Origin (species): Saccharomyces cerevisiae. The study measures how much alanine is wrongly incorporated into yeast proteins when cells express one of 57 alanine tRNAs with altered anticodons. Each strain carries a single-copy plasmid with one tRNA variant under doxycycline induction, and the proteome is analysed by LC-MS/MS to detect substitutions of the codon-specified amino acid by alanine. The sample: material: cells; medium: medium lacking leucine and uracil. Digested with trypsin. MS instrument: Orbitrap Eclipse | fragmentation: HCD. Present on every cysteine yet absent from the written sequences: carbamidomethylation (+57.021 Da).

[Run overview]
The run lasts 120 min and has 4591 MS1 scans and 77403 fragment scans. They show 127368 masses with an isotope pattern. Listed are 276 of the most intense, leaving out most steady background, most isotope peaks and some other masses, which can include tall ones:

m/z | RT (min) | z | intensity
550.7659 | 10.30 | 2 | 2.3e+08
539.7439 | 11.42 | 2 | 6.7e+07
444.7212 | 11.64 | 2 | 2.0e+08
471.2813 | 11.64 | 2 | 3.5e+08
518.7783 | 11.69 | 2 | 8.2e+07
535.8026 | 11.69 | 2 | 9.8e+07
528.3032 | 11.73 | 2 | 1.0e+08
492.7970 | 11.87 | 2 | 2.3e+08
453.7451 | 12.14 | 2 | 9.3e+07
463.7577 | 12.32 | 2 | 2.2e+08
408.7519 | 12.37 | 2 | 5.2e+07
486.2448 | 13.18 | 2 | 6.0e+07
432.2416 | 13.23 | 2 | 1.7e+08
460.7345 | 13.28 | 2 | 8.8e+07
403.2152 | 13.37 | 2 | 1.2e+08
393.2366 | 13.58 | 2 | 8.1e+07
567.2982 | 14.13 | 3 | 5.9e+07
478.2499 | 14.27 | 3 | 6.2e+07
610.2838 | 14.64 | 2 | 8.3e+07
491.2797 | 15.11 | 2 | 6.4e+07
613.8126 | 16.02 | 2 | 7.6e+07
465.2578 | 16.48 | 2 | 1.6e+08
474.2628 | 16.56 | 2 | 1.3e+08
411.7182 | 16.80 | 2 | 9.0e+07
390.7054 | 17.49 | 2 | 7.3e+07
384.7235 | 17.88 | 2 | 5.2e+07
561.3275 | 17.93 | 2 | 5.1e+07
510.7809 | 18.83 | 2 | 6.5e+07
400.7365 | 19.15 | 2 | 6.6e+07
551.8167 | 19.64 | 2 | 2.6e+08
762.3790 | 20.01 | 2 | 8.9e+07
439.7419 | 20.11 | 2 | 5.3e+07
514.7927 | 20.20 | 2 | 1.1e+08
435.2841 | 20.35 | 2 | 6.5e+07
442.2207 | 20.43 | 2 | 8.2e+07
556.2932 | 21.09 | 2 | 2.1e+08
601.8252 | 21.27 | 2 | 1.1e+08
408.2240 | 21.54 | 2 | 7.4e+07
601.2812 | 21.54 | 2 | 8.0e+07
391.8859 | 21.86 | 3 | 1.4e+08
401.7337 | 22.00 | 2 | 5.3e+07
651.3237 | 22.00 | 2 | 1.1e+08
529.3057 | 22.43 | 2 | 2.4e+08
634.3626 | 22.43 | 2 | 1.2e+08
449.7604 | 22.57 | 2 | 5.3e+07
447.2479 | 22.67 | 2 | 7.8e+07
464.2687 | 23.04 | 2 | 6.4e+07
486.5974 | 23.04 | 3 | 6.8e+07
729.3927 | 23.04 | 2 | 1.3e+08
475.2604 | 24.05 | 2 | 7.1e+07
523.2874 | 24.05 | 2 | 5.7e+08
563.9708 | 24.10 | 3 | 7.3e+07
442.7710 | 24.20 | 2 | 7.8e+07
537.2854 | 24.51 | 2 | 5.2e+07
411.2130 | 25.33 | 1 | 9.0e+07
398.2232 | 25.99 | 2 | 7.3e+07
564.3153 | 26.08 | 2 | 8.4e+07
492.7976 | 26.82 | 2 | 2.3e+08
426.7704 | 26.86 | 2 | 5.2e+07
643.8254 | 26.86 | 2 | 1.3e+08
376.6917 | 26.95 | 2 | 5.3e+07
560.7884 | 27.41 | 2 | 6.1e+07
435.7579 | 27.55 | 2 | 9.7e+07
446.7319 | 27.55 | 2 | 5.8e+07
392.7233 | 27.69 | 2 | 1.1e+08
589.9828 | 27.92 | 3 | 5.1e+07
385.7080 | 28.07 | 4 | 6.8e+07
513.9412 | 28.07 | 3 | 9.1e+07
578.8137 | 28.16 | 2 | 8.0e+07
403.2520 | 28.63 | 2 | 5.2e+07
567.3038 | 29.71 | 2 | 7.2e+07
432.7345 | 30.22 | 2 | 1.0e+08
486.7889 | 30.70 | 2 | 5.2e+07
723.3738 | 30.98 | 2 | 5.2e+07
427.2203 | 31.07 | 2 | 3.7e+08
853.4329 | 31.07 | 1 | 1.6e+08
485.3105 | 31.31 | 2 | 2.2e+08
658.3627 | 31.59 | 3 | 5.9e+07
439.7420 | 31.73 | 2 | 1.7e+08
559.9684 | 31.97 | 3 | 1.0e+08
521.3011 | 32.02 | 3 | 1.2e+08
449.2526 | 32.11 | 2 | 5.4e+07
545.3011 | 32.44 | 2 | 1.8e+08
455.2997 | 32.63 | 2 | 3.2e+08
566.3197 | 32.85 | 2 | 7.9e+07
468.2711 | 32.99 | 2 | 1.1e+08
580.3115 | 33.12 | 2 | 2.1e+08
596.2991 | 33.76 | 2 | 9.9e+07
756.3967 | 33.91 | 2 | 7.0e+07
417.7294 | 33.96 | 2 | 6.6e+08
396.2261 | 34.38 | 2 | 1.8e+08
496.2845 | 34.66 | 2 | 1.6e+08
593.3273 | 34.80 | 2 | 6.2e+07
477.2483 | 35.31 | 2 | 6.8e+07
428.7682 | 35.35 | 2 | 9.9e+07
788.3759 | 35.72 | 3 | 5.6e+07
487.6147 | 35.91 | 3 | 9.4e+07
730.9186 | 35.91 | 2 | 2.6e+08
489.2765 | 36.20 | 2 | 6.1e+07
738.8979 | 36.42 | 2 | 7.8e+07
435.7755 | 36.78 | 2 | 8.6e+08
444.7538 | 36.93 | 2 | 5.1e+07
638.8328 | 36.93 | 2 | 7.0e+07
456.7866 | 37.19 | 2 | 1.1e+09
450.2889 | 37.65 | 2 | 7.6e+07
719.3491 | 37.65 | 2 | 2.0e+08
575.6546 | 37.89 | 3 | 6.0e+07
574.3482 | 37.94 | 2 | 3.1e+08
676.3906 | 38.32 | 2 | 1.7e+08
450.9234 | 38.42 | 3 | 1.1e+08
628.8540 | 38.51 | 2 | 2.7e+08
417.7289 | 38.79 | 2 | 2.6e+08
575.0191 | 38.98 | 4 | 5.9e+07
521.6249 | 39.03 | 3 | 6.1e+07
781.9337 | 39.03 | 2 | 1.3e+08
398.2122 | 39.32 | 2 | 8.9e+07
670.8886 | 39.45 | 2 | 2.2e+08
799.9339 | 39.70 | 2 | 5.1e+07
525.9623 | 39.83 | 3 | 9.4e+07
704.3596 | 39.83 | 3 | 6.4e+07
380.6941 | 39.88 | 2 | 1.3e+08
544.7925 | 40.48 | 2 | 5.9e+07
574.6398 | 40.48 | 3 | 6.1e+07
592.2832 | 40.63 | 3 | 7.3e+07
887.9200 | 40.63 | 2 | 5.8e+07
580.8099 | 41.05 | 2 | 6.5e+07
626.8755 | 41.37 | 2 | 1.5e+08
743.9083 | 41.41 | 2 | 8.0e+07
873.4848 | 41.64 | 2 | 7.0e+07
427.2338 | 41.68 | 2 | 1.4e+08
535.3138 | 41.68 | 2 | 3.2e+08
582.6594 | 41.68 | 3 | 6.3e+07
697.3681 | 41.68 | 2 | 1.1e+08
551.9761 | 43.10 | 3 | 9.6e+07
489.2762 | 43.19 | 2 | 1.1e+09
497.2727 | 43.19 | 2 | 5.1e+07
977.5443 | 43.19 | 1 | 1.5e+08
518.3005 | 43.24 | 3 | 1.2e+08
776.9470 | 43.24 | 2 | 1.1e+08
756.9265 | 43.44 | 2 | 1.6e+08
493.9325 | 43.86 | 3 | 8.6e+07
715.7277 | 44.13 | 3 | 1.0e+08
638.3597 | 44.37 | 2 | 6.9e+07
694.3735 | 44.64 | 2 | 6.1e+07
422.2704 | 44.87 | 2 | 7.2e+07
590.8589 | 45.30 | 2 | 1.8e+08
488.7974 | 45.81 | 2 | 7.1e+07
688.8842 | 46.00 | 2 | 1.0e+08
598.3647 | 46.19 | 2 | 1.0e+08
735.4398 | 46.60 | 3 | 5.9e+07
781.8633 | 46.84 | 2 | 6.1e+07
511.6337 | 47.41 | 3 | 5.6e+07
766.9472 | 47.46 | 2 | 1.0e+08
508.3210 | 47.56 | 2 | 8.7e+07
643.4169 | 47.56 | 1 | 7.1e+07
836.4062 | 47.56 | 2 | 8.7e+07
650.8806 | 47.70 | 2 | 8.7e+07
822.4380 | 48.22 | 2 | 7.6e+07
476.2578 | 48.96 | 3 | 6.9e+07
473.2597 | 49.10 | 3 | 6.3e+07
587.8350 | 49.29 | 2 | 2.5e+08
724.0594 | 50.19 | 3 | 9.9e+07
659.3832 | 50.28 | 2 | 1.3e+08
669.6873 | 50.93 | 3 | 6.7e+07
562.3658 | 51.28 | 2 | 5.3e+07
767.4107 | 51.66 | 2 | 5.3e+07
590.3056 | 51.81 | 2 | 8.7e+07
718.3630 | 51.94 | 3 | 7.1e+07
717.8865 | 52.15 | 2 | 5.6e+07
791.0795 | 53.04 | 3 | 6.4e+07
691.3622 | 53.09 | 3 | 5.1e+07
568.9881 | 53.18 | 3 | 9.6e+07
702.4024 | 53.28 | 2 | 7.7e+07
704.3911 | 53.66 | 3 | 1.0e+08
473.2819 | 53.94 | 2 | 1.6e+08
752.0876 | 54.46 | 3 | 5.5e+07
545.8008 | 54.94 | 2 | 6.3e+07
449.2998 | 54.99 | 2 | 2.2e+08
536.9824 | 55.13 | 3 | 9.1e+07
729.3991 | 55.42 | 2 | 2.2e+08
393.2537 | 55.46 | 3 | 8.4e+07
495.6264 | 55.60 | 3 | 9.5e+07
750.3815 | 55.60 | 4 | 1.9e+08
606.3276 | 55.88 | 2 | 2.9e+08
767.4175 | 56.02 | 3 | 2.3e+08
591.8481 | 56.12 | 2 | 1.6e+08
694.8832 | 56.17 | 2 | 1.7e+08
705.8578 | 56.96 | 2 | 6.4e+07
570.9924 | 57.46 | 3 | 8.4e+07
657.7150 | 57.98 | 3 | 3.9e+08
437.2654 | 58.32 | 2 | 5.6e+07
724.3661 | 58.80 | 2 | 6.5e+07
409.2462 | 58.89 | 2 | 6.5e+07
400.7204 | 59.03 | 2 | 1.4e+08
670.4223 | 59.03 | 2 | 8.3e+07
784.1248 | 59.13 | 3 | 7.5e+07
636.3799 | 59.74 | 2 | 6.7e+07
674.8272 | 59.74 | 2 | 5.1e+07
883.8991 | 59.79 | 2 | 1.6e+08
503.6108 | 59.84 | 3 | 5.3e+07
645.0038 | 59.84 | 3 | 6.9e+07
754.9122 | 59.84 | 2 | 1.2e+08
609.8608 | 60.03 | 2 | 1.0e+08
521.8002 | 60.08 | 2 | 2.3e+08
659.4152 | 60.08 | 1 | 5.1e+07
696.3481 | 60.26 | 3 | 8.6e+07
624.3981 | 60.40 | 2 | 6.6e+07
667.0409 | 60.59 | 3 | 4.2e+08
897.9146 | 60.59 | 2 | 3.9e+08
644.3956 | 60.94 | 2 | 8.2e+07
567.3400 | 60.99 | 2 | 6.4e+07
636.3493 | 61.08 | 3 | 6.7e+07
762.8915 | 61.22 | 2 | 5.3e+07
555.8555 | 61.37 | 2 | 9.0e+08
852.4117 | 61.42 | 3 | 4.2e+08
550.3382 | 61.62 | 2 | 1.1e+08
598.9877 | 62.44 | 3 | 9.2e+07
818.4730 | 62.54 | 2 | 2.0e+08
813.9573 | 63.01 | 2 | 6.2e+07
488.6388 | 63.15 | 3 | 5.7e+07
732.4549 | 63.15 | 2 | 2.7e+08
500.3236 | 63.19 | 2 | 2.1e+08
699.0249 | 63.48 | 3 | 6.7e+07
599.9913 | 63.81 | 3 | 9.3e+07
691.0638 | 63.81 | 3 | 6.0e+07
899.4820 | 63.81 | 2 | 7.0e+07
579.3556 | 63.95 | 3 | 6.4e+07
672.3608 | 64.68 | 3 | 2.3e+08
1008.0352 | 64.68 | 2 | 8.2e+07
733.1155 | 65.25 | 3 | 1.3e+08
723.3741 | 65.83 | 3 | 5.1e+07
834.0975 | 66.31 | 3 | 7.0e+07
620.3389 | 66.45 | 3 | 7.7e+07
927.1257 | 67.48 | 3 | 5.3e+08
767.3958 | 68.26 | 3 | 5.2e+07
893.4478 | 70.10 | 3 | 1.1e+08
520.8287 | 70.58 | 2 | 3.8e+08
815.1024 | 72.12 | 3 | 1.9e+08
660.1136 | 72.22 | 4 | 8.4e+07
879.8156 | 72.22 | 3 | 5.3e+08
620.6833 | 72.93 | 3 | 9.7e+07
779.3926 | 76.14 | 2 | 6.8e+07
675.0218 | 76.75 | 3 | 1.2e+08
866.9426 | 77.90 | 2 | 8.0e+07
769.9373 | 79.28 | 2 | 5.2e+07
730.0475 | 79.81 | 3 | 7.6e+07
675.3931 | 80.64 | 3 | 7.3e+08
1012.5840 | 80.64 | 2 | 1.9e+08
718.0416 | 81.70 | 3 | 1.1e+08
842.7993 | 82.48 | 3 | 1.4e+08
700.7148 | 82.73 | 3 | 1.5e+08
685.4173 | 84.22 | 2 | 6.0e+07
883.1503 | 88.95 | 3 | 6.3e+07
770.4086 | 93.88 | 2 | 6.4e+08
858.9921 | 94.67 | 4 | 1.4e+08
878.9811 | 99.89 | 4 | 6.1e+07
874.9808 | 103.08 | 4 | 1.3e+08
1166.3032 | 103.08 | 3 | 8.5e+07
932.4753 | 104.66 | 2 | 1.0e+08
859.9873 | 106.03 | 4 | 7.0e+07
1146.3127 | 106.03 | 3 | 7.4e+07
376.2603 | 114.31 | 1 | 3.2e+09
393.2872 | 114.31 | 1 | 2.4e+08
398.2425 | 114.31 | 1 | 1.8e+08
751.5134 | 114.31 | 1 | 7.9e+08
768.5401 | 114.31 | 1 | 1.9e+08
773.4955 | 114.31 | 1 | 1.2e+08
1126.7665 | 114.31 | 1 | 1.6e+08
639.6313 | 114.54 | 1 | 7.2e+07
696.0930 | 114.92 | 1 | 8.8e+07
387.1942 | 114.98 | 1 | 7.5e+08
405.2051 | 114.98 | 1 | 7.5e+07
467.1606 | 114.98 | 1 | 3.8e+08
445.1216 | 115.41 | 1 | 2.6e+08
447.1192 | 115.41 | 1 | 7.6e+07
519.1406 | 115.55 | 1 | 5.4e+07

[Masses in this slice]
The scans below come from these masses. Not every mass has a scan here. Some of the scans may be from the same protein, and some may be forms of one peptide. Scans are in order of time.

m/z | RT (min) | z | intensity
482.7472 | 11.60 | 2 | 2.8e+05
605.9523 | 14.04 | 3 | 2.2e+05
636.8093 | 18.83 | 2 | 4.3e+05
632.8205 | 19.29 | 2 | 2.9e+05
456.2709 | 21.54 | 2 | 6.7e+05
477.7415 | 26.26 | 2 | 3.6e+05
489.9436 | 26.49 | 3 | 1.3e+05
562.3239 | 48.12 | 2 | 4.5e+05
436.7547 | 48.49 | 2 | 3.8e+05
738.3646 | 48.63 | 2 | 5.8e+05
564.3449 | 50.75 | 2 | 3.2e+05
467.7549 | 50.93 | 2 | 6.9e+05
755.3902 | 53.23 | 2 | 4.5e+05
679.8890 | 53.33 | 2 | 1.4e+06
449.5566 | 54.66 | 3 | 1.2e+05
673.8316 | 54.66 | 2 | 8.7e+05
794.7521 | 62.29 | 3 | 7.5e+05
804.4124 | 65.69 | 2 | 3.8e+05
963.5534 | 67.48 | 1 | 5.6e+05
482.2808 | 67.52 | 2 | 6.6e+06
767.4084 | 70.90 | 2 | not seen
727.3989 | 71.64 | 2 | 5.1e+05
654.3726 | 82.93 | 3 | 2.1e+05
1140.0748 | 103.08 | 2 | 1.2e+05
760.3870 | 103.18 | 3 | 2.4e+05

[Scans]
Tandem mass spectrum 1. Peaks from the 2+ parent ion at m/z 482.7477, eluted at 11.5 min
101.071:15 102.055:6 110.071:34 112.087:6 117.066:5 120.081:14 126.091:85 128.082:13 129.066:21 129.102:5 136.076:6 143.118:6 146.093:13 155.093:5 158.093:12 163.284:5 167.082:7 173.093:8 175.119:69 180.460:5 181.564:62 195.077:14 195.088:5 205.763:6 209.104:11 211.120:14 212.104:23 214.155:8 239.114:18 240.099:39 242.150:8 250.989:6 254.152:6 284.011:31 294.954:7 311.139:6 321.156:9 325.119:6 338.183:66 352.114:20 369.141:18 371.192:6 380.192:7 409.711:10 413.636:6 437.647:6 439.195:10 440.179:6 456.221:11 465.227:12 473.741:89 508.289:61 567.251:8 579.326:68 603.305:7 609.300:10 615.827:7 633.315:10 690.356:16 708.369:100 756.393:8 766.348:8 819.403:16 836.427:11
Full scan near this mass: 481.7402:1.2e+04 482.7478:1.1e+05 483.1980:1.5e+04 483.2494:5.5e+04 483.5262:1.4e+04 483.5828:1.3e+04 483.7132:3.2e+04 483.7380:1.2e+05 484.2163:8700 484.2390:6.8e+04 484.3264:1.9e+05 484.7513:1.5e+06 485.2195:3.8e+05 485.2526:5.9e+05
Interpretation: QQEAK(+42.01)YR
Est. probability: 99%
Protein: Nucleoporin ASM4 (ASM4, Q05166)
Peak labels: a1 at 101.07, E immonium at 102.06, R-NH3 immonium at 112.09, K(ac)-NH3 immonium at 126.09, Y immonium at 136.08, K(ac) immonium at 143.12, y1-NH3 at 158.09, y1 at 175.12, int. AK(+42.01)-CO at 214.16, b2-H2O at 239.11, b2-NH3 at 240.10, int. AK(+42.01) at 242.15, y2-NH3 at 321.16, y2 at 338.18, b3-NH3 at 369.14, int. EAK(+42.01) at 371.19, y6-H2O++ at 409.71, b4-H2O at 439.20, b4-NH3 at 440.18, precursor-H2O++ at 473.74, y3 at 508.29, y4 at 579.33, b5-H2O at 609.30, y5-H2O at 690.36, y5 at 708.37, y6-NH3 at 819.40, y6 at 836.43

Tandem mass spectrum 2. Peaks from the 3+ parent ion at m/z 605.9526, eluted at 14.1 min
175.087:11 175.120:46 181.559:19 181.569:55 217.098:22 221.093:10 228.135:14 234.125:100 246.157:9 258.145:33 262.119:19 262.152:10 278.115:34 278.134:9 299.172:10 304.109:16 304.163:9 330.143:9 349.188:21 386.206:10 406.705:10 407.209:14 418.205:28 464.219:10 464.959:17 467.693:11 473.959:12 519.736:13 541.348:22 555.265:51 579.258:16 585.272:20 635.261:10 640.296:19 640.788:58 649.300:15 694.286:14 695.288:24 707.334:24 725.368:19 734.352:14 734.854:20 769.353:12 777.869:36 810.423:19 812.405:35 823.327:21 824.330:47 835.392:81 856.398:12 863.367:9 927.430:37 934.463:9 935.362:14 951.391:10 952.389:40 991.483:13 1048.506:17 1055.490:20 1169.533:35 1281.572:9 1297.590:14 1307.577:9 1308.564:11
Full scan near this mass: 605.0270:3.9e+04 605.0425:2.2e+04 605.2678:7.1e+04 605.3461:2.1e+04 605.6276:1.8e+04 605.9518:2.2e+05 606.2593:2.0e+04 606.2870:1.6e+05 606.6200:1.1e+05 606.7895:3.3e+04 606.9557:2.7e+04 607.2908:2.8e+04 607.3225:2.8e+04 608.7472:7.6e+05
Interpretation: NFSK(+42.01)QNQDSK(+42.01)HNER
Est. probability: 90%
Protein: Nucleoporin ASM4 (ASM4, Q05166)
Peak labels: y1 at 175.12, a2 at 234.13, int. SK(+42.01) at 258.15, b2 at 262.12, y4++ at 278.13, int. K(+42.01)Q at 299.17, y2 at 304.16, int. SK(+42.01)Q at 386.21, y6++ at 406.71, y3 at 418.21, y7++ at 464.22, y8-NH3++ at 519.74, y4 at 555.27, y9++ at 585.27, y10-H2O++ at 640.30, y10-NH3++ at 640.79, y10++ at 649.30, y5 at 725.37, y11++ at 734.35, y11++ iso1 at 734.85, y12-NH3++ at 769.35, y12++ at 777.87, y6 at 812.41, y7 at 927.43, y8 at 1055.49, y9 at 1169.53, y10 at 1297.59

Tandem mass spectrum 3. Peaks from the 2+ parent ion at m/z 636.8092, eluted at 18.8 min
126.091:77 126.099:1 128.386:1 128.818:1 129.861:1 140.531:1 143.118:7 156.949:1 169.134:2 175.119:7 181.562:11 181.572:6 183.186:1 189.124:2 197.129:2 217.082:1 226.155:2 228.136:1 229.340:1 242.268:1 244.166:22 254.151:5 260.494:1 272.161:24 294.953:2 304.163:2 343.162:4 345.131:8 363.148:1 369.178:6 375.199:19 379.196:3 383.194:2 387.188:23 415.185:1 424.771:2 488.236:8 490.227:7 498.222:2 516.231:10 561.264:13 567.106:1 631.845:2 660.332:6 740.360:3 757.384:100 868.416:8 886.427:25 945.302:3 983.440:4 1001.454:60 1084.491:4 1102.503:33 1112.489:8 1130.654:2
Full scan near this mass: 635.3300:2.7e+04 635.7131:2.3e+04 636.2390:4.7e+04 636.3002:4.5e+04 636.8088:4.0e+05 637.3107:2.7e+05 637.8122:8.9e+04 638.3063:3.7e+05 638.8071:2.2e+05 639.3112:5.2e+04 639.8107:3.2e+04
Interpretation: K(+42.01)TDEPVADAER
Est. probability: 99%
Protein: H/ACA ribonucleoprotein complex non-core subunit NAF1 (NAF1, P53919)
Peak labels: K(ac)-NH3 immonium at 126.09, a1 at 143.12, int. PV-CO at 169.13, y1 at 175.12, int. PV at 197.13, int. TD at 217.08, a2 at 244.17, b2-H2O at 254.15, b2 at 272.16, y2 at 304.16, b3-H2O at 369.18, y3 at 375.20, y7++ at 379.20, b7-H2O++ at 383.19, b3 at 387.19, a4 at 488.24, y4 at 490.23, b4-H2O at 498.22, b4 at 516.23, y5 at 561.26, y6 at 660.33, y7-NH3 at 740.36, y7 at 757.38, y8-H2O at 868.42, y8 at 886.43, y9-H2O at 983.44, y9 at 1001.45, y10-H2O at 1084.49, y10 at 1102.50

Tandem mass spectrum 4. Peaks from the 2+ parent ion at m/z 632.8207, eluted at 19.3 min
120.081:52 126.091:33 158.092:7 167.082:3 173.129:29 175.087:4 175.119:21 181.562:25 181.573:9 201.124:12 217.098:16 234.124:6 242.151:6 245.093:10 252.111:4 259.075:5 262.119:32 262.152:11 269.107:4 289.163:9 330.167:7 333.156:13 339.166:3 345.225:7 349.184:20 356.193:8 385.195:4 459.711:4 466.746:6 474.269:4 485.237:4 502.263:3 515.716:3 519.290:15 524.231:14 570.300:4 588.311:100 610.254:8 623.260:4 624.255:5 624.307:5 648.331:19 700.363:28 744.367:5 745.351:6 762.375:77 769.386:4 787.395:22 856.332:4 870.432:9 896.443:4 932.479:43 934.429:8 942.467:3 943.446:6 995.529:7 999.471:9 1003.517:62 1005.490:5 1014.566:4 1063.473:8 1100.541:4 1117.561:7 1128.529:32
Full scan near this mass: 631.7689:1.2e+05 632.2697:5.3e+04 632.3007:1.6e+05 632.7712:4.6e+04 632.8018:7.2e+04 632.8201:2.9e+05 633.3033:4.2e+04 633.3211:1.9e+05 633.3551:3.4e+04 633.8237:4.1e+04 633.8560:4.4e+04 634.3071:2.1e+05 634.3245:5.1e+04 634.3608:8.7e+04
Interpretation: FNAK(+42.01)NEK(+42.01)SSR
Est. probability: 90%
Protein: Vacuolar morphogenesis protein 6 (VAM6, Q07468)
Peak labels: F immonium at 120.08, K(ac)-NH3 immonium at 126.09, y1-NH3 at 158.09, y1 at 175.12, a2 at 234.12, int. AK(+42.01) at 242.15, b2-NH3 at 245.09, b2 at 262.12, y2 at 262.15, b3 at 333.16, y3 at 349.18, int. NAK(+42.01) at 356.19, y7++ at 466.75, int. AK(+42.01)NE at 485.24, y8++ at 502.26, y4 at 519.29, precursor-NH3++ at 624.31, y5 at 648.33, y6-H2O at 744.37, y6-NH3 at 745.35, y6 at 762.38, y7 at 932.48, y8 at 1003.52, y9-NH3 at 1100.54, y9 at 1117.56

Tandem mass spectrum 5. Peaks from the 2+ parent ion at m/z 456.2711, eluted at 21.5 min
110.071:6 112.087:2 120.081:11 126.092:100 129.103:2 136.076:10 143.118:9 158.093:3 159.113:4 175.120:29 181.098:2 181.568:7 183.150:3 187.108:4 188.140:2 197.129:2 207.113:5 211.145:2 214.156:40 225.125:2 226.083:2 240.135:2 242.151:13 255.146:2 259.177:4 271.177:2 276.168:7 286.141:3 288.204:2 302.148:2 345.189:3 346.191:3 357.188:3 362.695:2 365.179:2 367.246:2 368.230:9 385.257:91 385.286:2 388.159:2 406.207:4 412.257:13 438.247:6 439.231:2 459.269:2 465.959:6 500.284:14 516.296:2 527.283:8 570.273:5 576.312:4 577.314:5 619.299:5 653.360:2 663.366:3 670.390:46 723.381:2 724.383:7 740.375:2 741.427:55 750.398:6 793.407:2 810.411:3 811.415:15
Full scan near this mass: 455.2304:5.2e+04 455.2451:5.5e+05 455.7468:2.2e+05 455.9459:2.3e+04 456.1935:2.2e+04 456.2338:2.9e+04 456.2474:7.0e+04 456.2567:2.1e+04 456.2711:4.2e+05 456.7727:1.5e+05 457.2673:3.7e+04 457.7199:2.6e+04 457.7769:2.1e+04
Interpretation: K(+42.01)AK(+42.01)DPIR
Est. probability: 90%
Protein: Protein BUR2 (BUR2, Q05949)
Peak labels: R-NH3 immonium at 112.09, K(ac)-NH3 immonium at 126.09, a1 at 143.12, y1-NH3 at 158.09, y1 at 175.12, int. PI-CO at 183.15, int. PI at 211.15, a2 at 214.16, b2-NH3 at 225.13, b2 at 242.15, y2-NH3 at 271.18, int. K(+42.01)D at 286.14, y2 at 288.20, y3-H2O at 367.25, y3-NH3 at 368.23, y3 at 385.26, b3 at 412.26, y4 at 500.28, b4 at 527.28, y5-NH3 at 653.36, y5 at 670.39, y6 at 741.43

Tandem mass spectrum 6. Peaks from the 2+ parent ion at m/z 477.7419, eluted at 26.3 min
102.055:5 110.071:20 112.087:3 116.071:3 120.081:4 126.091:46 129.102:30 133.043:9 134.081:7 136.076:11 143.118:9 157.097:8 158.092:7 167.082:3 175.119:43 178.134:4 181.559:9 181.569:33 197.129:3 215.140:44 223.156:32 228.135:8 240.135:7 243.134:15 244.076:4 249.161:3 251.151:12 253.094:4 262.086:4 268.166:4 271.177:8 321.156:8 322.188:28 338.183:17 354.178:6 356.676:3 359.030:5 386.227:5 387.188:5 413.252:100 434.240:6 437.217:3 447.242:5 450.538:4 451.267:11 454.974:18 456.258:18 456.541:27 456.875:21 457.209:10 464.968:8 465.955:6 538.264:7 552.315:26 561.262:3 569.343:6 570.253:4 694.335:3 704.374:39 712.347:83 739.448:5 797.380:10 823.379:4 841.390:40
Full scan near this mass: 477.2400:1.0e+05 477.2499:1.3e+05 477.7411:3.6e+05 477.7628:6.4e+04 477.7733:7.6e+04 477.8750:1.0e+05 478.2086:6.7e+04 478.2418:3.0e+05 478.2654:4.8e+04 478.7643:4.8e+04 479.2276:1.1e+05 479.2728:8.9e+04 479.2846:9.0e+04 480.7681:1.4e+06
Interpretation: LECTIYR
Est. probability: 99%
Protein: NAD(+) kinase (UTR1, P21373)
Peak labels: E immonium at 102.06, R-NH3 immonium at 112.09, C(cam) immonium at 133.04, Y immonium at 136.08, y1-NH3 at 158.09, y1 at 175.12, a2 at 215.14, b2 at 243.13, y2-NH3 at 321.16, y2 at 338.18, y5++ at 356.68, y3-NH3 at 434.24, y3 at 451.27, y4 at 552.32, y5-H2O at 694.34, y5 at 712.35, y6-H2O at 823.38, y6 at 841.39

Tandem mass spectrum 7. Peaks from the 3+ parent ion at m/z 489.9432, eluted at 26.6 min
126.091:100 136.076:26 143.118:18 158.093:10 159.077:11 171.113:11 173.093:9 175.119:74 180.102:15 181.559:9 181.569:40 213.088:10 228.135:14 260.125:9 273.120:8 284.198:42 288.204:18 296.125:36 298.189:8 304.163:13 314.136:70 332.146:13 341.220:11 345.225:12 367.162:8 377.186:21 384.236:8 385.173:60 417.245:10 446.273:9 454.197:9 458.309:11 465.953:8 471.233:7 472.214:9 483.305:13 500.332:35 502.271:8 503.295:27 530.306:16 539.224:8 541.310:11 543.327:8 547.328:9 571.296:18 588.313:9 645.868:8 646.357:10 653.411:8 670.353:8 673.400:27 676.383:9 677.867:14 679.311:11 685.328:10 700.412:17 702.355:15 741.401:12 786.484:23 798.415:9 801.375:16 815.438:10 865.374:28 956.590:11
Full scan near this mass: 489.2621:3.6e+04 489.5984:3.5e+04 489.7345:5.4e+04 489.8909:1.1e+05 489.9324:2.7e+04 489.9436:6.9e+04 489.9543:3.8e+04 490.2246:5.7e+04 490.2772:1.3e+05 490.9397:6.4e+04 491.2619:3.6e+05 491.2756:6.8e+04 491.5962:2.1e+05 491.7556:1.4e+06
Interpretation: IM(+15.99)NHK(+42.01)IK(+42.01)TNLR
Est. probability: 90%
Protein: NAD(+) kinase (UTR1, P21373)
Peak labels: K(ac)-NH3 immonium at 126.09, K(ac) immonium at 143.12, y1-NH3 at 158.09, y1 at 175.12, y2 at 288.20, y3-H2O at 384.24, y4 at 503.30, y8++ at 547.33, y10-CH4SO++ at 645.87, y5 at 673.40, y10++ at 677.87, y6 at 786.48, y7 at 956.59

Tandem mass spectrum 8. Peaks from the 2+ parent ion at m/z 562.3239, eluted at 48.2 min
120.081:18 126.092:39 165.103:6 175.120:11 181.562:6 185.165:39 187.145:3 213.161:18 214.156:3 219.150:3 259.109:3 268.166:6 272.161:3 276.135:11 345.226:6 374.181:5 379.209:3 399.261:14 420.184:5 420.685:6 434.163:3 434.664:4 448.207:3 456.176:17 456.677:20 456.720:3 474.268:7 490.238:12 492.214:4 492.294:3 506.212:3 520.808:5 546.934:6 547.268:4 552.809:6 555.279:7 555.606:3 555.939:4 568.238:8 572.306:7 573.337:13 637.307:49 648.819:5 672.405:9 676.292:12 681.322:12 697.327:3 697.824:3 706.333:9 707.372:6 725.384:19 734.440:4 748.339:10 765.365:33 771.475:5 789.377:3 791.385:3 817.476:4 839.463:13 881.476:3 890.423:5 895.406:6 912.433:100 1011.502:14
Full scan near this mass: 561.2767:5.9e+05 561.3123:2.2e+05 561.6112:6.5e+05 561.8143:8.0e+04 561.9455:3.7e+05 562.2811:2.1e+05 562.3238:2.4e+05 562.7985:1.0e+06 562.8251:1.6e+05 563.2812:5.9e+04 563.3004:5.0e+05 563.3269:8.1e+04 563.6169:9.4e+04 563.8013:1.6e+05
Interpretation: no confident match

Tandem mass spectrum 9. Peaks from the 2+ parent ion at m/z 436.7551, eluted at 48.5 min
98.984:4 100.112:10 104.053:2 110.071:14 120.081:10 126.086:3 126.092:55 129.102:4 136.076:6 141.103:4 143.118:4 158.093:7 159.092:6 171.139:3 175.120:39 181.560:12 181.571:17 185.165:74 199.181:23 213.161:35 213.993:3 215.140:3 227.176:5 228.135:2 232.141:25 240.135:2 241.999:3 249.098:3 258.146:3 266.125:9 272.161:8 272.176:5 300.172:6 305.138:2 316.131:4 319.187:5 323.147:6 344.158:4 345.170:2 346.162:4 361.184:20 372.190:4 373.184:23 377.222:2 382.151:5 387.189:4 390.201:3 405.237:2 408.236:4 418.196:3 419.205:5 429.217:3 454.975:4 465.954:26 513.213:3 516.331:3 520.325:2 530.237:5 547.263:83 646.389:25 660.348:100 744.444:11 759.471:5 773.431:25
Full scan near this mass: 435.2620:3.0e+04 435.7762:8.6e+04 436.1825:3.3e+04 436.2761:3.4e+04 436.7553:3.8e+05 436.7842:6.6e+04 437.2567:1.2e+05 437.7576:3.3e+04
Interpretation: VLIWEGR
Est. probability: 99%
Protein: Vacuolar morphogenesis protein 6 (VAM6, Q07468)
Peak labels: y1-NH3 at 158.09, W immonium at 159.09, y1 at 175.12, a2 at 185.17, int. LI-CO at 199.18, b2 at 213.16, int. LI at 227.18, y2 at 232.14, int. IW-CO at 272.18, int. IW at 300.17, int. WE at 316.13, y3-NH3 at 344.16, y3 at 361.18, int. IWE at 429.22, y4-NH3 at 530.24, y4 at 547.26, y5 at 660.35, y6 at 773.43

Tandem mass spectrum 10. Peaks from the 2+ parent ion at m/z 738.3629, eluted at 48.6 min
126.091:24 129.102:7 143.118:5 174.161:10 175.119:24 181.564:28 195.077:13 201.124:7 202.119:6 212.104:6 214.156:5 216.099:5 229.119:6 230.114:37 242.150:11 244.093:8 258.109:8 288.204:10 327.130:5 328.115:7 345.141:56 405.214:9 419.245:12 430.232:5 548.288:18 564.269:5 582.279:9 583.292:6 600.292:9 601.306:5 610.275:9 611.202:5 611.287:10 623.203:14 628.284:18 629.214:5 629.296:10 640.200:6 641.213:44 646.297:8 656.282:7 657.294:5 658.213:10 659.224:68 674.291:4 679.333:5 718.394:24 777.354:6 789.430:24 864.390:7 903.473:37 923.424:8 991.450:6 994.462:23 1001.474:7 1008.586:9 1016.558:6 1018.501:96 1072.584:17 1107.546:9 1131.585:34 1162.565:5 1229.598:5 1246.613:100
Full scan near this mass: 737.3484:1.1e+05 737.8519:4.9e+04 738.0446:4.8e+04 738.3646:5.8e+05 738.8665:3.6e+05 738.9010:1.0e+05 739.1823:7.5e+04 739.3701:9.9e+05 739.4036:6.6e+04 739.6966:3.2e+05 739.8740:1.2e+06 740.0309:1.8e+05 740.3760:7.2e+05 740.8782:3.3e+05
Interpretation: TQDIDNAK(+42.01)EMLR
Est. probability: 99%
Protein: NAD(+) kinase (UTR1, P21373)
Peak labels: K(ac)-NH3 immonium at 126.09, K(ac) immonium at 143.12, y1 at 175.12, int. DI-CO at 201.12, a2 at 202.12, b2-H2O at 212.10, int. AK(+42.01)-CO at 214.16, int. QD-CO at 216.10, int. DI at 229.12, b2 at 230.11, int. AK(+42.01) at 242.15, int. QD at 244.09, y2 at 288.20, b3-H2O at 327.13, b3-NH3 at 328.12, b3 at 345.14, y3 at 419.25, y4 at 548.29, y5 at 718.39, y6 at 789.43, y7 at 903.47, y8-NH3 at 1001.47, y8 at 1018.50, y9 at 1131.59, y10 at 1246.61

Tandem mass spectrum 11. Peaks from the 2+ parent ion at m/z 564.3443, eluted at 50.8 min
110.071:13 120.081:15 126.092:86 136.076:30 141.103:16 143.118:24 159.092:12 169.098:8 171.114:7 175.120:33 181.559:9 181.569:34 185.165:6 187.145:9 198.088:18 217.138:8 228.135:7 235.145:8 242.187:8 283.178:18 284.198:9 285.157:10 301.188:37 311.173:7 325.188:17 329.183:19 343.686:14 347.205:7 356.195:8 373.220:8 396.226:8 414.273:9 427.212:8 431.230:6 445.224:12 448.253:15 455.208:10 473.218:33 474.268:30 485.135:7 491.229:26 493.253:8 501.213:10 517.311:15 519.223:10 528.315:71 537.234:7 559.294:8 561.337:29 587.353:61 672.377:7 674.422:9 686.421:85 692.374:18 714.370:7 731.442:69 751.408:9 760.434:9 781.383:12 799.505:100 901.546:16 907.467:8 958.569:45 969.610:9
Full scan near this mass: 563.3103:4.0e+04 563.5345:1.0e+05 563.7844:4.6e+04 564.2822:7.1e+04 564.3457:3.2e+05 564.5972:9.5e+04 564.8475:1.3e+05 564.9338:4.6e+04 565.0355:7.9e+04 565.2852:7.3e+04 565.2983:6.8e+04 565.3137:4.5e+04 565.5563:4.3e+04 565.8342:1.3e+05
Interpretation: GTGIIVITPTR
Est. probability: 99%
Protein: ATP-dependent RNA helicase HAS1 (HAS1, Q03532)
Peak labels: y1 at 175.12, b3-H2O at 198.09, int. GII at 284.20, a4 at 301.19, b4-H2O at 311.17, b4 at 329.18, y3-NH3 at 356.20, y3 at 373.22, y4 at 474.27, y5 at 587.35, y6 at 686.42, y7 at 799.51, y9 at 969.61

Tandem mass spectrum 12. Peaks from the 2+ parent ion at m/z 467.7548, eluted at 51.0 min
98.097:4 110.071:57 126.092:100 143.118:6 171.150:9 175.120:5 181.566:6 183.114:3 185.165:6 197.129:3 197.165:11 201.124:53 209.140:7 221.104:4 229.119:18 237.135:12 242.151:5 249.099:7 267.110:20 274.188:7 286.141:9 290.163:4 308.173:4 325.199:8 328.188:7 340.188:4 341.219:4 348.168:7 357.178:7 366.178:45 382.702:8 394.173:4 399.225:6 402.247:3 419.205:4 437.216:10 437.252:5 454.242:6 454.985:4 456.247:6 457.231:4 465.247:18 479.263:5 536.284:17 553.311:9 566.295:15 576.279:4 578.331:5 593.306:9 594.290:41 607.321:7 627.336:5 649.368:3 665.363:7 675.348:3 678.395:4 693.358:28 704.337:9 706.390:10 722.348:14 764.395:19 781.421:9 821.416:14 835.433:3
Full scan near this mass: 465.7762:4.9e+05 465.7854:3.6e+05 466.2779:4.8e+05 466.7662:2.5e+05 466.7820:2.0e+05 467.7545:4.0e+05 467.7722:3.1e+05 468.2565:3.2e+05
Interpretation: LVDK(+42.01)DFR
Est. probability: 90%
Protein: Protein BUR2 (BUR2, Q05949)
Peak labels: K(ac)-NH3 immonium at 126.09, K(ac) immonium at 143.12, y1 at 175.12, a2 at 185.17, b3 at 328.19, y3-H2O at 419.21, y3 at 437.22, y4 at 607.32, y5-H2O at 704.34, y5 at 722.35, y6 at 821.42

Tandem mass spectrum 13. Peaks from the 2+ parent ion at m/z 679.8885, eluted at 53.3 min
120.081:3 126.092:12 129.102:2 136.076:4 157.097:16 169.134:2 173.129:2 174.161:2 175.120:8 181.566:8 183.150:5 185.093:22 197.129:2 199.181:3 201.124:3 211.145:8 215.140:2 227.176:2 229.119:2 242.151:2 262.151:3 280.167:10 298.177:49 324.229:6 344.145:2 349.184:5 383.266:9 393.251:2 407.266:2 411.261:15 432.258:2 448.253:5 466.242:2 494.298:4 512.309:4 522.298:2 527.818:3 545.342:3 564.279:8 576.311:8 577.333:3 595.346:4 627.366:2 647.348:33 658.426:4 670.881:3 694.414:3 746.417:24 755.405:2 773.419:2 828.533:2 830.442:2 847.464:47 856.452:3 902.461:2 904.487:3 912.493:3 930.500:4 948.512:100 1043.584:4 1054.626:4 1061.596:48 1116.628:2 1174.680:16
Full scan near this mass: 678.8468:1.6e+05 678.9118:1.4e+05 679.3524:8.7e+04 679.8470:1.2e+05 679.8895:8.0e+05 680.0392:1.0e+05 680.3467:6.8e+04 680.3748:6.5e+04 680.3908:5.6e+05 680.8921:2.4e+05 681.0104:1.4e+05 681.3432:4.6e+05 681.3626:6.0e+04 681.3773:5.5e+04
Interpretation: SPLLTTVAQVSSR
Est. probability: 99%
Protein: Very-long-chain (3R)-3-hydroxyacyl-CoA dehydratase PHS1 (PHS1, P40857)
Peak labels: a2 at 157.10, int. TV-CO at 173.13, y1 at 175.12, int. PL-CO at 183.15, b2 at 185.09, int. LT-H2O at 197.13, int. LL-CO at 199.18, int. TV at 201.12, int. PL at 211.15, int. LT at 215.14, int. LL at 227.18, y2 at 262.15, b3-H2O at 280.17, b3 at 298.18, int. PLL at 324.23, y3 at 349.18, a4 at 383.27, b4-H2O at 393.25, b4 at 411.26, y4 at 448.25, y9-NH3++ at 466.24, b5-H2O at 494.30, b5 at 512.31, y10-H2O++ at 522.30, y5 at 576.31, b6-H2O at 595.35, y12-H2O++ at 627.37, y6 at 647.35, precursor-H2O++ at 670.88, b7-H2O at 694.41, y7 at 746.42, y8-NH3 at 830.44, y8 at 847.46, y9-H2O at 930.50, y9 at 948.51, y10-H2O at 1043.58, y10 at 1061.60, y11 at 1174.68

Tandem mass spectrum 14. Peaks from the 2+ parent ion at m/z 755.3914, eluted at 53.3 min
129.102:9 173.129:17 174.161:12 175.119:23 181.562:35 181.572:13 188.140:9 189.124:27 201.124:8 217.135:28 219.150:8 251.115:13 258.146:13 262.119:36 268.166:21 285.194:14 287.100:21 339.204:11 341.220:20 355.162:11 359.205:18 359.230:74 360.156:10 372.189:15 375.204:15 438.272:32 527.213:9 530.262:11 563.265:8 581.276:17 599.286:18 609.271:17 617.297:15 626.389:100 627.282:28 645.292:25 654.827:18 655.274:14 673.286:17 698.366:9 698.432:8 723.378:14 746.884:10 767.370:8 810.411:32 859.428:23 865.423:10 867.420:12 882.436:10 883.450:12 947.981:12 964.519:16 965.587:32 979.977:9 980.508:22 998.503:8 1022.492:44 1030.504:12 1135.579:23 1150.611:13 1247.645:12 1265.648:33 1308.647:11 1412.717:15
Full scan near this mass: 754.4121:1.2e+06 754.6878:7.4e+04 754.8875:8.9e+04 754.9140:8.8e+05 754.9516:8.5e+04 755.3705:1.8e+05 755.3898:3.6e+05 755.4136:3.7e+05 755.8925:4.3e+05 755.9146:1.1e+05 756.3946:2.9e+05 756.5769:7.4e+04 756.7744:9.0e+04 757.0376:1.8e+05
Interpretation: FNILYSQK(+42.01)DPSR
Est. probability: 90%
Protein: RHO1 GEF localizing protein 1 (RGL1, Q12194)
Peak labels: y1 at 175.12, b2 at 262.12, y3 at 359.21, b3 at 375.20, precursor-NH3++ at 746.88, y7 at 859.43, y8 at 1022.49, y9 at 1135.58

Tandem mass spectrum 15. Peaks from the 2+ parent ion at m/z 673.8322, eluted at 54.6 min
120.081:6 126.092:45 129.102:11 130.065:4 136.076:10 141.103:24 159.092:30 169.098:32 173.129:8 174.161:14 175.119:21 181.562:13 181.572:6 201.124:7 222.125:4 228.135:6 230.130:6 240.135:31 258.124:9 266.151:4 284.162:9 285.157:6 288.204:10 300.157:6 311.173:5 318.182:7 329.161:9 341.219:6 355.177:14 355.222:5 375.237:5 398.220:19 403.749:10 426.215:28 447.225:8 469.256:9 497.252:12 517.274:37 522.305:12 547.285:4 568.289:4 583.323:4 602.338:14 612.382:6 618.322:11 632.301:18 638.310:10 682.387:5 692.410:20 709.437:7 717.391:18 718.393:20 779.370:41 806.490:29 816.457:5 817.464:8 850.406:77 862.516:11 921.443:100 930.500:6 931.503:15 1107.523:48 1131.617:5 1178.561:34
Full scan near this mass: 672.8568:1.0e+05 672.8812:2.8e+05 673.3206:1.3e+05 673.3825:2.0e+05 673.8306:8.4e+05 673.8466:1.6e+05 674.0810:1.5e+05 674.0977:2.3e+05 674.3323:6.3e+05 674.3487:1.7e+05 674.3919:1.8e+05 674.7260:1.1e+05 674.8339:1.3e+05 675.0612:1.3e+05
Interpretation: APAWAAFDGK(+42.01)DR
Est. probability: 99%
Protein: NAD(+) kinase (UTR1, P21373)
Peak labels: F immonium at 120.08, K(ac)-NH3 immonium at 126.09, a2 at 141.10, W immonium at 159.09, b2 at 169.10, y1 at 175.12, b3-H2O at 222.13, int. GK(+42.01) at 228.14, int. AW-CO at 230.13, b3 at 240.14, int. AW at 258.12, int. AWA at 329.16, int. PAW at 355.18, a4 at 398.22, b4 at 426.22, a5 at 469.26, b5 at 497.25, y4 at 517.27, b6 at 568.29, y5 at 632.30, y11++ at 638.31, y6 at 779.37, y7 at 850.41, y8 at 921.44, y9 at 1107.52, y10 at 1178.56

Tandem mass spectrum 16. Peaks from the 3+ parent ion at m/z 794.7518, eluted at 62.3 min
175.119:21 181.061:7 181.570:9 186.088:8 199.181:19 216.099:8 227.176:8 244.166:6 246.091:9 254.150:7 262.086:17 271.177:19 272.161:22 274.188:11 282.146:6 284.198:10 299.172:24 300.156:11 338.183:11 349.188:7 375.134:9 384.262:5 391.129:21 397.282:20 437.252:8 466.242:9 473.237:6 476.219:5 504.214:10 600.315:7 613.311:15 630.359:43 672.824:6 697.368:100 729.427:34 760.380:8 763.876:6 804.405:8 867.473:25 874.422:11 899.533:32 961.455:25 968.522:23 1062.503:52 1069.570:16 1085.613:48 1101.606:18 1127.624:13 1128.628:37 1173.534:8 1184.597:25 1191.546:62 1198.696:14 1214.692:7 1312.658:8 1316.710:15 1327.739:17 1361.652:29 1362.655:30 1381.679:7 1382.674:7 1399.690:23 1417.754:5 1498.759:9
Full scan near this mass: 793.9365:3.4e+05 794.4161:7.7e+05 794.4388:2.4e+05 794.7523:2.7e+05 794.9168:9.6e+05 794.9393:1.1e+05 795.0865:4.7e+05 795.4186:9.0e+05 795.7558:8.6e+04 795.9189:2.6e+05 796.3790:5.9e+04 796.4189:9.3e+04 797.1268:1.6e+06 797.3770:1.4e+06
Interpretation: GGAIISNTGLVSQDTTK(+42.01)PYYVR
Est. probability: 99%
Protein: Alcohol O-acetyltransferase 2 (ATF2, P53296)
Peak labels: y1 at 175.12, b3 at 186.09, int. TGL-H2O at 254.15, a4 at 271.18, int. TGL at 272.16, y2 at 274.19, b4 at 299.17, y5++ at 349.19, y3 at 437.25, y4 at 600.32, y5 at 697.37, y6 at 867.47, y7 at 968.52, y8 at 1069.57, y9 at 1184.60, y10 at 1312.66, y11-H2O at 1381.68, y11-NH3 at 1382.67, y11 at 1399.69, y12 at 1498.76

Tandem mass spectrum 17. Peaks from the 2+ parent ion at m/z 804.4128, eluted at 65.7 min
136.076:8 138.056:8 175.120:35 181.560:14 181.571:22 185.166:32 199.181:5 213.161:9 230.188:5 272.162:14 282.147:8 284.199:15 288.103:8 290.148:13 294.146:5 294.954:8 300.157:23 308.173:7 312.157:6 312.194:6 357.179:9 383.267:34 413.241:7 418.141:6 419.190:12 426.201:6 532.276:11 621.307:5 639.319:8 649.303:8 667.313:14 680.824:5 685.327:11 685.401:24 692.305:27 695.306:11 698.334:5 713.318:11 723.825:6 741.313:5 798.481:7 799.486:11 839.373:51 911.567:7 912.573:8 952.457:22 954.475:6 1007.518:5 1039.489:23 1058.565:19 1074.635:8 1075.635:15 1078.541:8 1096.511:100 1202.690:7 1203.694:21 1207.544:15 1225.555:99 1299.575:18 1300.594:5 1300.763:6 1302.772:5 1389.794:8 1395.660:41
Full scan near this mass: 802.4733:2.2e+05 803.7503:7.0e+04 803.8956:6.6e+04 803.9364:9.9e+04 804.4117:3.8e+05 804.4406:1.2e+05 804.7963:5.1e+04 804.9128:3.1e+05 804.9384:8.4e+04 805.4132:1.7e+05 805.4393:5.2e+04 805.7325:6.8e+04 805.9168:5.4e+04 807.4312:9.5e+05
Interpretation: VLK(+42.01)EGSIFCLEDR
Est. probability: 99%
Protein: H/ACA ribonucleoprotein complex non-core subunit NAF1 (NAF1, P53919)
Peak labels: y1 at 175.12, a2 at 185.17, b2 at 213.16, int. K(+42.01)E-CO at 272.16, int. K(+42.01)E-H2O at 282.15, int. LK(+42.01) at 284.20, y2 at 290.15, int. K(+42.01)E at 300.16, int. K(+42.01)EG at 357.18, b3 at 383.27, int. LK(+42.01)E at 413.24, y3 at 419.19, y4 at 532.28, y5 at 692.31, y11++ at 698.33, y6 at 839.37, y7 at 952.46, y8 at 1039.49, y9 at 1096.51, y10-H2O at 1207.54, y10 at 1225.56, y11 at 1395.66
Looks chimeric with: AM(+15.99)SVQYLLPNSVIR, 2+, precursor 803.94. Ions: y6 at 685.40, y7 at 798.48, y8 at 911.57, y9 at 1074.64, y10 at 1202.69

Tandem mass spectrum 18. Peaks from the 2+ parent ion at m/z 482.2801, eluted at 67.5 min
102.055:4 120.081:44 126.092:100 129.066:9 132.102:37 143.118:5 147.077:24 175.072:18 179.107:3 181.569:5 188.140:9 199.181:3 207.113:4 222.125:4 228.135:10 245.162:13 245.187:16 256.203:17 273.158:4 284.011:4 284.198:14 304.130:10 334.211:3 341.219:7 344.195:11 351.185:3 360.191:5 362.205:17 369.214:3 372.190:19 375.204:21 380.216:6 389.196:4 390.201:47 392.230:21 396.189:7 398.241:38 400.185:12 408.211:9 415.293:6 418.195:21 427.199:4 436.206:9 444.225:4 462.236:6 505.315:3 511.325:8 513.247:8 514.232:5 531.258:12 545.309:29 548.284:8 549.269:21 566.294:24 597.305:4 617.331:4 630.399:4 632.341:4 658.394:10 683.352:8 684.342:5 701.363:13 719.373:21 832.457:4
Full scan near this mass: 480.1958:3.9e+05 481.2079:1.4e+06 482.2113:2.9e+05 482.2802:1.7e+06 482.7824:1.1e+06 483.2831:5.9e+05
Interpretation: SSFGK(+42.01)K(+42.01)LI
Est. probability: 90%
Protein: Very-long-chain (3R)-3-hydroxyacyl-CoA dehydratase PHS1 (PHS1, P40857)
Peak labels: F immonium at 120.08, K(ac)-NH3 immonium at 126.09, y1 at 132.10, K(ac) immonium at 143.12, a2 at 147.08, b2 at 175.07, y2 at 245.19, b3-H2O at 304.13, b6-H2O++ at 351.19, b6++ at 360.19, int. FGK(+42.01) at 375.20, int. GK(+42.01)K(+42.01) at 398.24, y3 at 415.29, int. SFGK(+42.01) at 462.24, int. GK(+42.01)K(+42.01)L at 511.33, b5-H2O at 531.26, int. FGK(+42.01)K(+42.01) at 545.31, b5 at 549.27, b6-H2O at 701.36, b6 at 719.37, b7 at 832.46

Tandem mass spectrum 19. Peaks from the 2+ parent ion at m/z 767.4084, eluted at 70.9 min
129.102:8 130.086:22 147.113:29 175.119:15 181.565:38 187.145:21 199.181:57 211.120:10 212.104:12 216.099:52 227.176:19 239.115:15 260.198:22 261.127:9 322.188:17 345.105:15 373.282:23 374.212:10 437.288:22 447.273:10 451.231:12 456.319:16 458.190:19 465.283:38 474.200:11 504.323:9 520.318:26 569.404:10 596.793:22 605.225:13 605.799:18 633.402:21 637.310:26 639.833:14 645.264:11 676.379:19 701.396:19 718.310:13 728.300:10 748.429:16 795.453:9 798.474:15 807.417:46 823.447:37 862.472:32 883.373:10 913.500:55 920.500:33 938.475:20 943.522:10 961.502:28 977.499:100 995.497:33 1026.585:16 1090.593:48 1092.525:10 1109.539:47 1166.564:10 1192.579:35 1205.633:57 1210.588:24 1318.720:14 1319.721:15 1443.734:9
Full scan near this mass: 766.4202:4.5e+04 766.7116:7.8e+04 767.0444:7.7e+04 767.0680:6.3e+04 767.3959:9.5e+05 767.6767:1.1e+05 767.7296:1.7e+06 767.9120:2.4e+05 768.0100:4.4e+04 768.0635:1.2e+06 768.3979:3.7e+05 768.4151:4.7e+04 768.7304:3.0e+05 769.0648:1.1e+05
Interpretation: TNIDK(+42.01)LK(+42.01)WEFR
Est. probability: 90%
Protein: Protein BUR2 (BUR2, Q05949)
Peak labels: y1 at 175.12, b2 at 216.10, y2 at 322.19, y3 at 451.23, y4 at 637.31, y5 at 807.42, y6 at 920.50, y8 at 1205.63, y9 at 1318.72, y9 iso1 at 1319.72

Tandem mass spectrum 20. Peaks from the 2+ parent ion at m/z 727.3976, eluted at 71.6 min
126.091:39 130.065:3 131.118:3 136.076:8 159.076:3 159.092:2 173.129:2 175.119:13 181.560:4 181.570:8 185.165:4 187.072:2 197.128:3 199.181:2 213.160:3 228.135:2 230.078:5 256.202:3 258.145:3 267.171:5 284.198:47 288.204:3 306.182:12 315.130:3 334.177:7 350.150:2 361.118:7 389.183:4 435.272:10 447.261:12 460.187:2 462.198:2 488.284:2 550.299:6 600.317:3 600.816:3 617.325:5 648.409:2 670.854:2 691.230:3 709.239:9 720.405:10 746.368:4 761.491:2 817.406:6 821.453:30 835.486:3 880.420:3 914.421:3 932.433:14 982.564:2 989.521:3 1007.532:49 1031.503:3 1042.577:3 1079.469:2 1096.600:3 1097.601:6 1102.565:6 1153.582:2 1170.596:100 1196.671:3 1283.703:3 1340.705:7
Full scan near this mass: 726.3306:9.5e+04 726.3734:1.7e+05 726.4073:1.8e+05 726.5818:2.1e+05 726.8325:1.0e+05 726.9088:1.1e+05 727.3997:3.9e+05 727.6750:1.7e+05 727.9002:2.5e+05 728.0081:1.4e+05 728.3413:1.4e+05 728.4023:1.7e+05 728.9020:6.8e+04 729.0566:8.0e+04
Interpretation: IK(+42.01)YWTK(+42.01)DFIR
Est. probability: 90%
Protein: NAD(+) kinase (UTR1, P21373)
Peak labels: K(ac)-NH3 immonium at 126.09, Y immonium at 136.08, W immonium at 159.09, y1 at 175.12, a2 at 256.20, b2-NH3 at 267.17, b2 at 284.20, y2 at 288.20, int. K(+42.01)Y-CO at 306.18, int. K(+42.01)Y at 334.18, int. YW at 350.15, y3 at 435.27, b3 at 447.26, y4 at 550.30, y9++ at 670.85, y5 at 720.41, y6 at 821.45, y7-H2O at 989.52, y7 at 1007.53, y8 at 1170.60, y9 at 1340.71

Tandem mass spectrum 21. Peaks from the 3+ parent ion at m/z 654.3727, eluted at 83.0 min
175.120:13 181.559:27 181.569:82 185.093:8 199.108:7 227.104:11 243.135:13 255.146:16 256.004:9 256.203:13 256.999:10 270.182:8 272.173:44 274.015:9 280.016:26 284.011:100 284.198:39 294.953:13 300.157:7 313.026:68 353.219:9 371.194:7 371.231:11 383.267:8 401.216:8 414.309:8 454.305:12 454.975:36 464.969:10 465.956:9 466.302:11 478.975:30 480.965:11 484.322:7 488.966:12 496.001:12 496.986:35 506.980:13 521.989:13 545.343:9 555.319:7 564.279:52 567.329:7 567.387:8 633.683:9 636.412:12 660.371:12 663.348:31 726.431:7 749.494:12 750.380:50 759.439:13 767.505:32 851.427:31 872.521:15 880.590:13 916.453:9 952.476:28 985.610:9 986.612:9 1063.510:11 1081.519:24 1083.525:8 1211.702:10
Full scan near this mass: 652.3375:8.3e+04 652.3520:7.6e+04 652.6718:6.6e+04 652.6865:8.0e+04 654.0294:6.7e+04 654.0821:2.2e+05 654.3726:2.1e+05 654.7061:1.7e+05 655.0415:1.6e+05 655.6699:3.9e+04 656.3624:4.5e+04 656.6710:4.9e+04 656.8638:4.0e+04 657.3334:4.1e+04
Interpretation: IK(+42.01)LK(+42.01)SLLETTSVYEPR
Est. probability: 90%
Protein: Vacuolar morphogenesis protein 6 (VAM6, Q07468)
Peak labels: y1 at 175.12, y2-NH3 at 255.15, a2 at 256.20, y2 at 272.17, b2 at 284.20, int. LK(+42.01)S-H2O at 353.22, int. LK(+42.01)S at 371.23, y3 at 401.22, int. K(+42.01)LK(+42.01) at 454.31, y4 at 564.28, b4 at 567.39, b5-H2O at 636.41, y5 at 663.35, b6-H2O at 749.49, y6 at 750.38, b6 at 767.51, y7 at 851.43, b7 at 880.59, y8 at 952.48, y9-H2O at 1063.51, y9 at 1081.52

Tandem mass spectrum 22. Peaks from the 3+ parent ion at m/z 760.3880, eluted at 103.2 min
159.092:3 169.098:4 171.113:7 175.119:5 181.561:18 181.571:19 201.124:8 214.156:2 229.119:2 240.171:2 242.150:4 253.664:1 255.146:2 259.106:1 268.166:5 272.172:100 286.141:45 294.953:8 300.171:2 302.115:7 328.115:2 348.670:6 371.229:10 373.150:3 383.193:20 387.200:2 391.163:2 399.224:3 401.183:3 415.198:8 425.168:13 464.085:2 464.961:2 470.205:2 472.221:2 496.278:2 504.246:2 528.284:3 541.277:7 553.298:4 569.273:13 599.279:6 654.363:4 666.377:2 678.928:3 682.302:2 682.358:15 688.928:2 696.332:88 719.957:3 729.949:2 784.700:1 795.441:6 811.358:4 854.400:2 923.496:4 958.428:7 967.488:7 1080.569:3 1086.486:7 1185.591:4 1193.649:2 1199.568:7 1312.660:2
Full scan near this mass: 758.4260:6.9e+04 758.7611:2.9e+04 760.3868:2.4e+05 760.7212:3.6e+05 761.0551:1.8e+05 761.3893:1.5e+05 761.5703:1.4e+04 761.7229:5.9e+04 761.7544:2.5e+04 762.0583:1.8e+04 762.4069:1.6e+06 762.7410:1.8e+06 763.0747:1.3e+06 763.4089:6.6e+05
Interpretation: GLDIPAVDWIIQFDPPDDPR
Est. probability: 99%
Protein: ATP-dependent RNA helicase HAS1 (HAS1, Q03532)
Peak labels: W immonium at 159.09, int. PA at 169.10, b2 at 171.11, y1 at 175.12, int. LD-CO at 201.12, int. IQ-CO at 214.16, int. LD at 229.12, int. IQ at 242.15, y2-NH3 at 255.15, int. PAV at 268.17, y2 at 272.17, b3 at 286.14, int. WI at 300.17, int. DW at 302.12, int. PDD at 328.12, y6++ at 348.67, a4 at 371.23, int. PAVD at 383.19, y3 at 387.20, int. QFD at 391.16, b4 at 399.22, int. VDW at 401.18, int. DWI at 415.20, int. DPPD at 425.17, int. AVDW at 472.22, b5 at 496.28, int. IQFD at 504.25, int. DWII at 528.28, int. PAVDW at 569.27, y5 at 599.28, b7 at 666.38, int. PAVDWI at 682.36, y6 at 696.33, y7 at 811.36, y8 at 958.43, b9 at 967.49, b10 at 1080.57, y9 at 1086.49, b11 at 1193.65, y10 at 1199.57, y11 at 1312.66

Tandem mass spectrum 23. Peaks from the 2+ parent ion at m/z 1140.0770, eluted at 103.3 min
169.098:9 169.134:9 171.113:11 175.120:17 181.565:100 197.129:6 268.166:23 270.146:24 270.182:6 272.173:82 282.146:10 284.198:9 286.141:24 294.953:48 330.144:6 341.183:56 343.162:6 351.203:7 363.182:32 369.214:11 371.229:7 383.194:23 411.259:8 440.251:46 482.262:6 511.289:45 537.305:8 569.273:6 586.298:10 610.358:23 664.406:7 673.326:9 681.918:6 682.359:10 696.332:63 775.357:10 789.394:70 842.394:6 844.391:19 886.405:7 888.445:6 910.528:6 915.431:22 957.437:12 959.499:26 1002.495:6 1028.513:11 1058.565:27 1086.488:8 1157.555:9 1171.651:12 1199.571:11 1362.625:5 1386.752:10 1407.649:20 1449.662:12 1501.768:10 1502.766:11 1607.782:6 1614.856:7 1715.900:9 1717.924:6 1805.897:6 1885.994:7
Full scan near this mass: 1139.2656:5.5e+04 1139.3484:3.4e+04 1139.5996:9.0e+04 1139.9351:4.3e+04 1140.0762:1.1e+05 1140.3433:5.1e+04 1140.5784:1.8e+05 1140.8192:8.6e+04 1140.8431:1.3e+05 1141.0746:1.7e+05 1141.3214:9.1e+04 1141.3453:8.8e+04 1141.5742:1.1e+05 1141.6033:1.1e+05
Same neutral mass as scan 22, at another charge and at about the same time. Recurring here: that scan's b2, b3, y1, y2, y6, y9 and y10.
Interpretation: GLDIPAVDWIIQFDPPDDPR
Est. probability: 90%
Protein: ATP-dependent RNA helicase HAS1 (HAS1, Q03532)
Peak labels: b2 at 171.11, y1 at 175.12, y2 at 272.17, b3 at 286.14, y6 at 696.33, y9 at 1086.49, y10 at 1199.57

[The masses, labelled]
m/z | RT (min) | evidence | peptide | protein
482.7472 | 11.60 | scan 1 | QQEAK(+42.01)YR | ASM4
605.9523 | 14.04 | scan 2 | NFSK(+42.01)QNQDSK(+42.01)HNER | ASM4
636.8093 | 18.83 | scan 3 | K(+42.01)TDEPVADAER | NAF1
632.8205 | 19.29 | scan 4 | FNAK(+42.01)NEK(+42.01)SSR | VAM6
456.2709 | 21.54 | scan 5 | K(+42.01)AK(+42.01)DPIR | BUR2
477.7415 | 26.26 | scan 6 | LECTIYR | UTR1
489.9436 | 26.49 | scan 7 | IM(+15.99)NHK(+42.01)IK(+42.01)TNLR | UTR1
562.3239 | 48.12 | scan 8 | unlabelled | -
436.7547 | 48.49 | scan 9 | VLIWEGR | VAM6
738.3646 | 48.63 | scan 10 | TQDIDNAK(+42.01)EMLR | UTR1
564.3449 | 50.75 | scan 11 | GTGIIVITPTR | HAS1
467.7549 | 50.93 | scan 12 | LVDK(+42.01)DFR | BUR2
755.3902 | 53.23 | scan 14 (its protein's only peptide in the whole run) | FNILYSQK(+42.01)DPSR | RGL1 (rests on one peptide)
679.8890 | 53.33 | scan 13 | SPLLTTVAQVSSR | PHS1
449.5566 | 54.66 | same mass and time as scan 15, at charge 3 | APAWAAFDGK(+42.01)DR | UTR1
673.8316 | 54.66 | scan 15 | APAWAAFDGK(+42.01)DR | UTR1
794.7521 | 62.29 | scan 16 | GGAIISNTGLVSQDTTK(+42.01)PYYVR | ATF2
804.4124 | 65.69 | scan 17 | VLK(+42.01)EGSIFCLEDR | NAF1
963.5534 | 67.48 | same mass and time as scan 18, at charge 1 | SSFGK(+42.01)K(+42.01)LI | PHS1
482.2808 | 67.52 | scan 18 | SSFGK(+42.01)K(+42.01)LI | PHS1
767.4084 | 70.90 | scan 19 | TNIDK(+42.01)LK(+42.01)WEFR | BUR2
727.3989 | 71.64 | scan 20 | IK(+42.01)YWTK(+42.01)DFIR | UTR1
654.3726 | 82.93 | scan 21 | IK(+42.01)LK(+42.01)SLLETTSVYEPR | VAM6
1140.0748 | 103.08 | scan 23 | GLDIPAVDWIIQFDPPDDPR | HAS1
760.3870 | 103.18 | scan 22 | GLDIPAVDWIIQFDPPDDPR | HAS1

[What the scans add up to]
- Scans 1 and 2: 2 peptides of Nucleoporin ASM4 (ASM4, Q05166). These scans cover residues 148-161 and 501-507 of its 528 residues.
- Scans 3 and 17: 2 peptides of H/ACA ribonucleoprotein complex non-core subunit NAF1 (NAF1, P53919). These scans cover residues 39-49 and 163-175 of its 492 residues.
- Scans 4, 9 and 21: 3 peptides of Vacuolar morphogenesis protein 6 (VAM6, Q07468). These scans cover residues 140-146, 794-809 and 1024-1033 of its 1049 residues.
- Scans 5, 12 and 19: 3 peptides of Protein BUR2 (BUR2, Q05949). These scans cover residues 161-171, 265-271 and 380-386 of its 395 residues.
- Scans 6, 7, 10, 15 and 20: 5 peptides of NAD(+) kinase (UTR1, P21373). These scans cover residues 44-55, 189-198, 256-266, 269-275 and 394-405 of its 530 residues.
- Scans 11, 22 and 23: 2 peptides of ATP-dependent RNA helicase HAS1 (HAS1, Q03532). These scans cover residues 114-124 and 352-371 of its 505 residues.
- Scans 13 and 18: 2 peptides of Very-long-chain (3R)-3-hydroxyacyl-CoA dehydratase PHS1 (PHS1, P40857). These scans cover residues 71-83 and 210-217 of its 217 residues.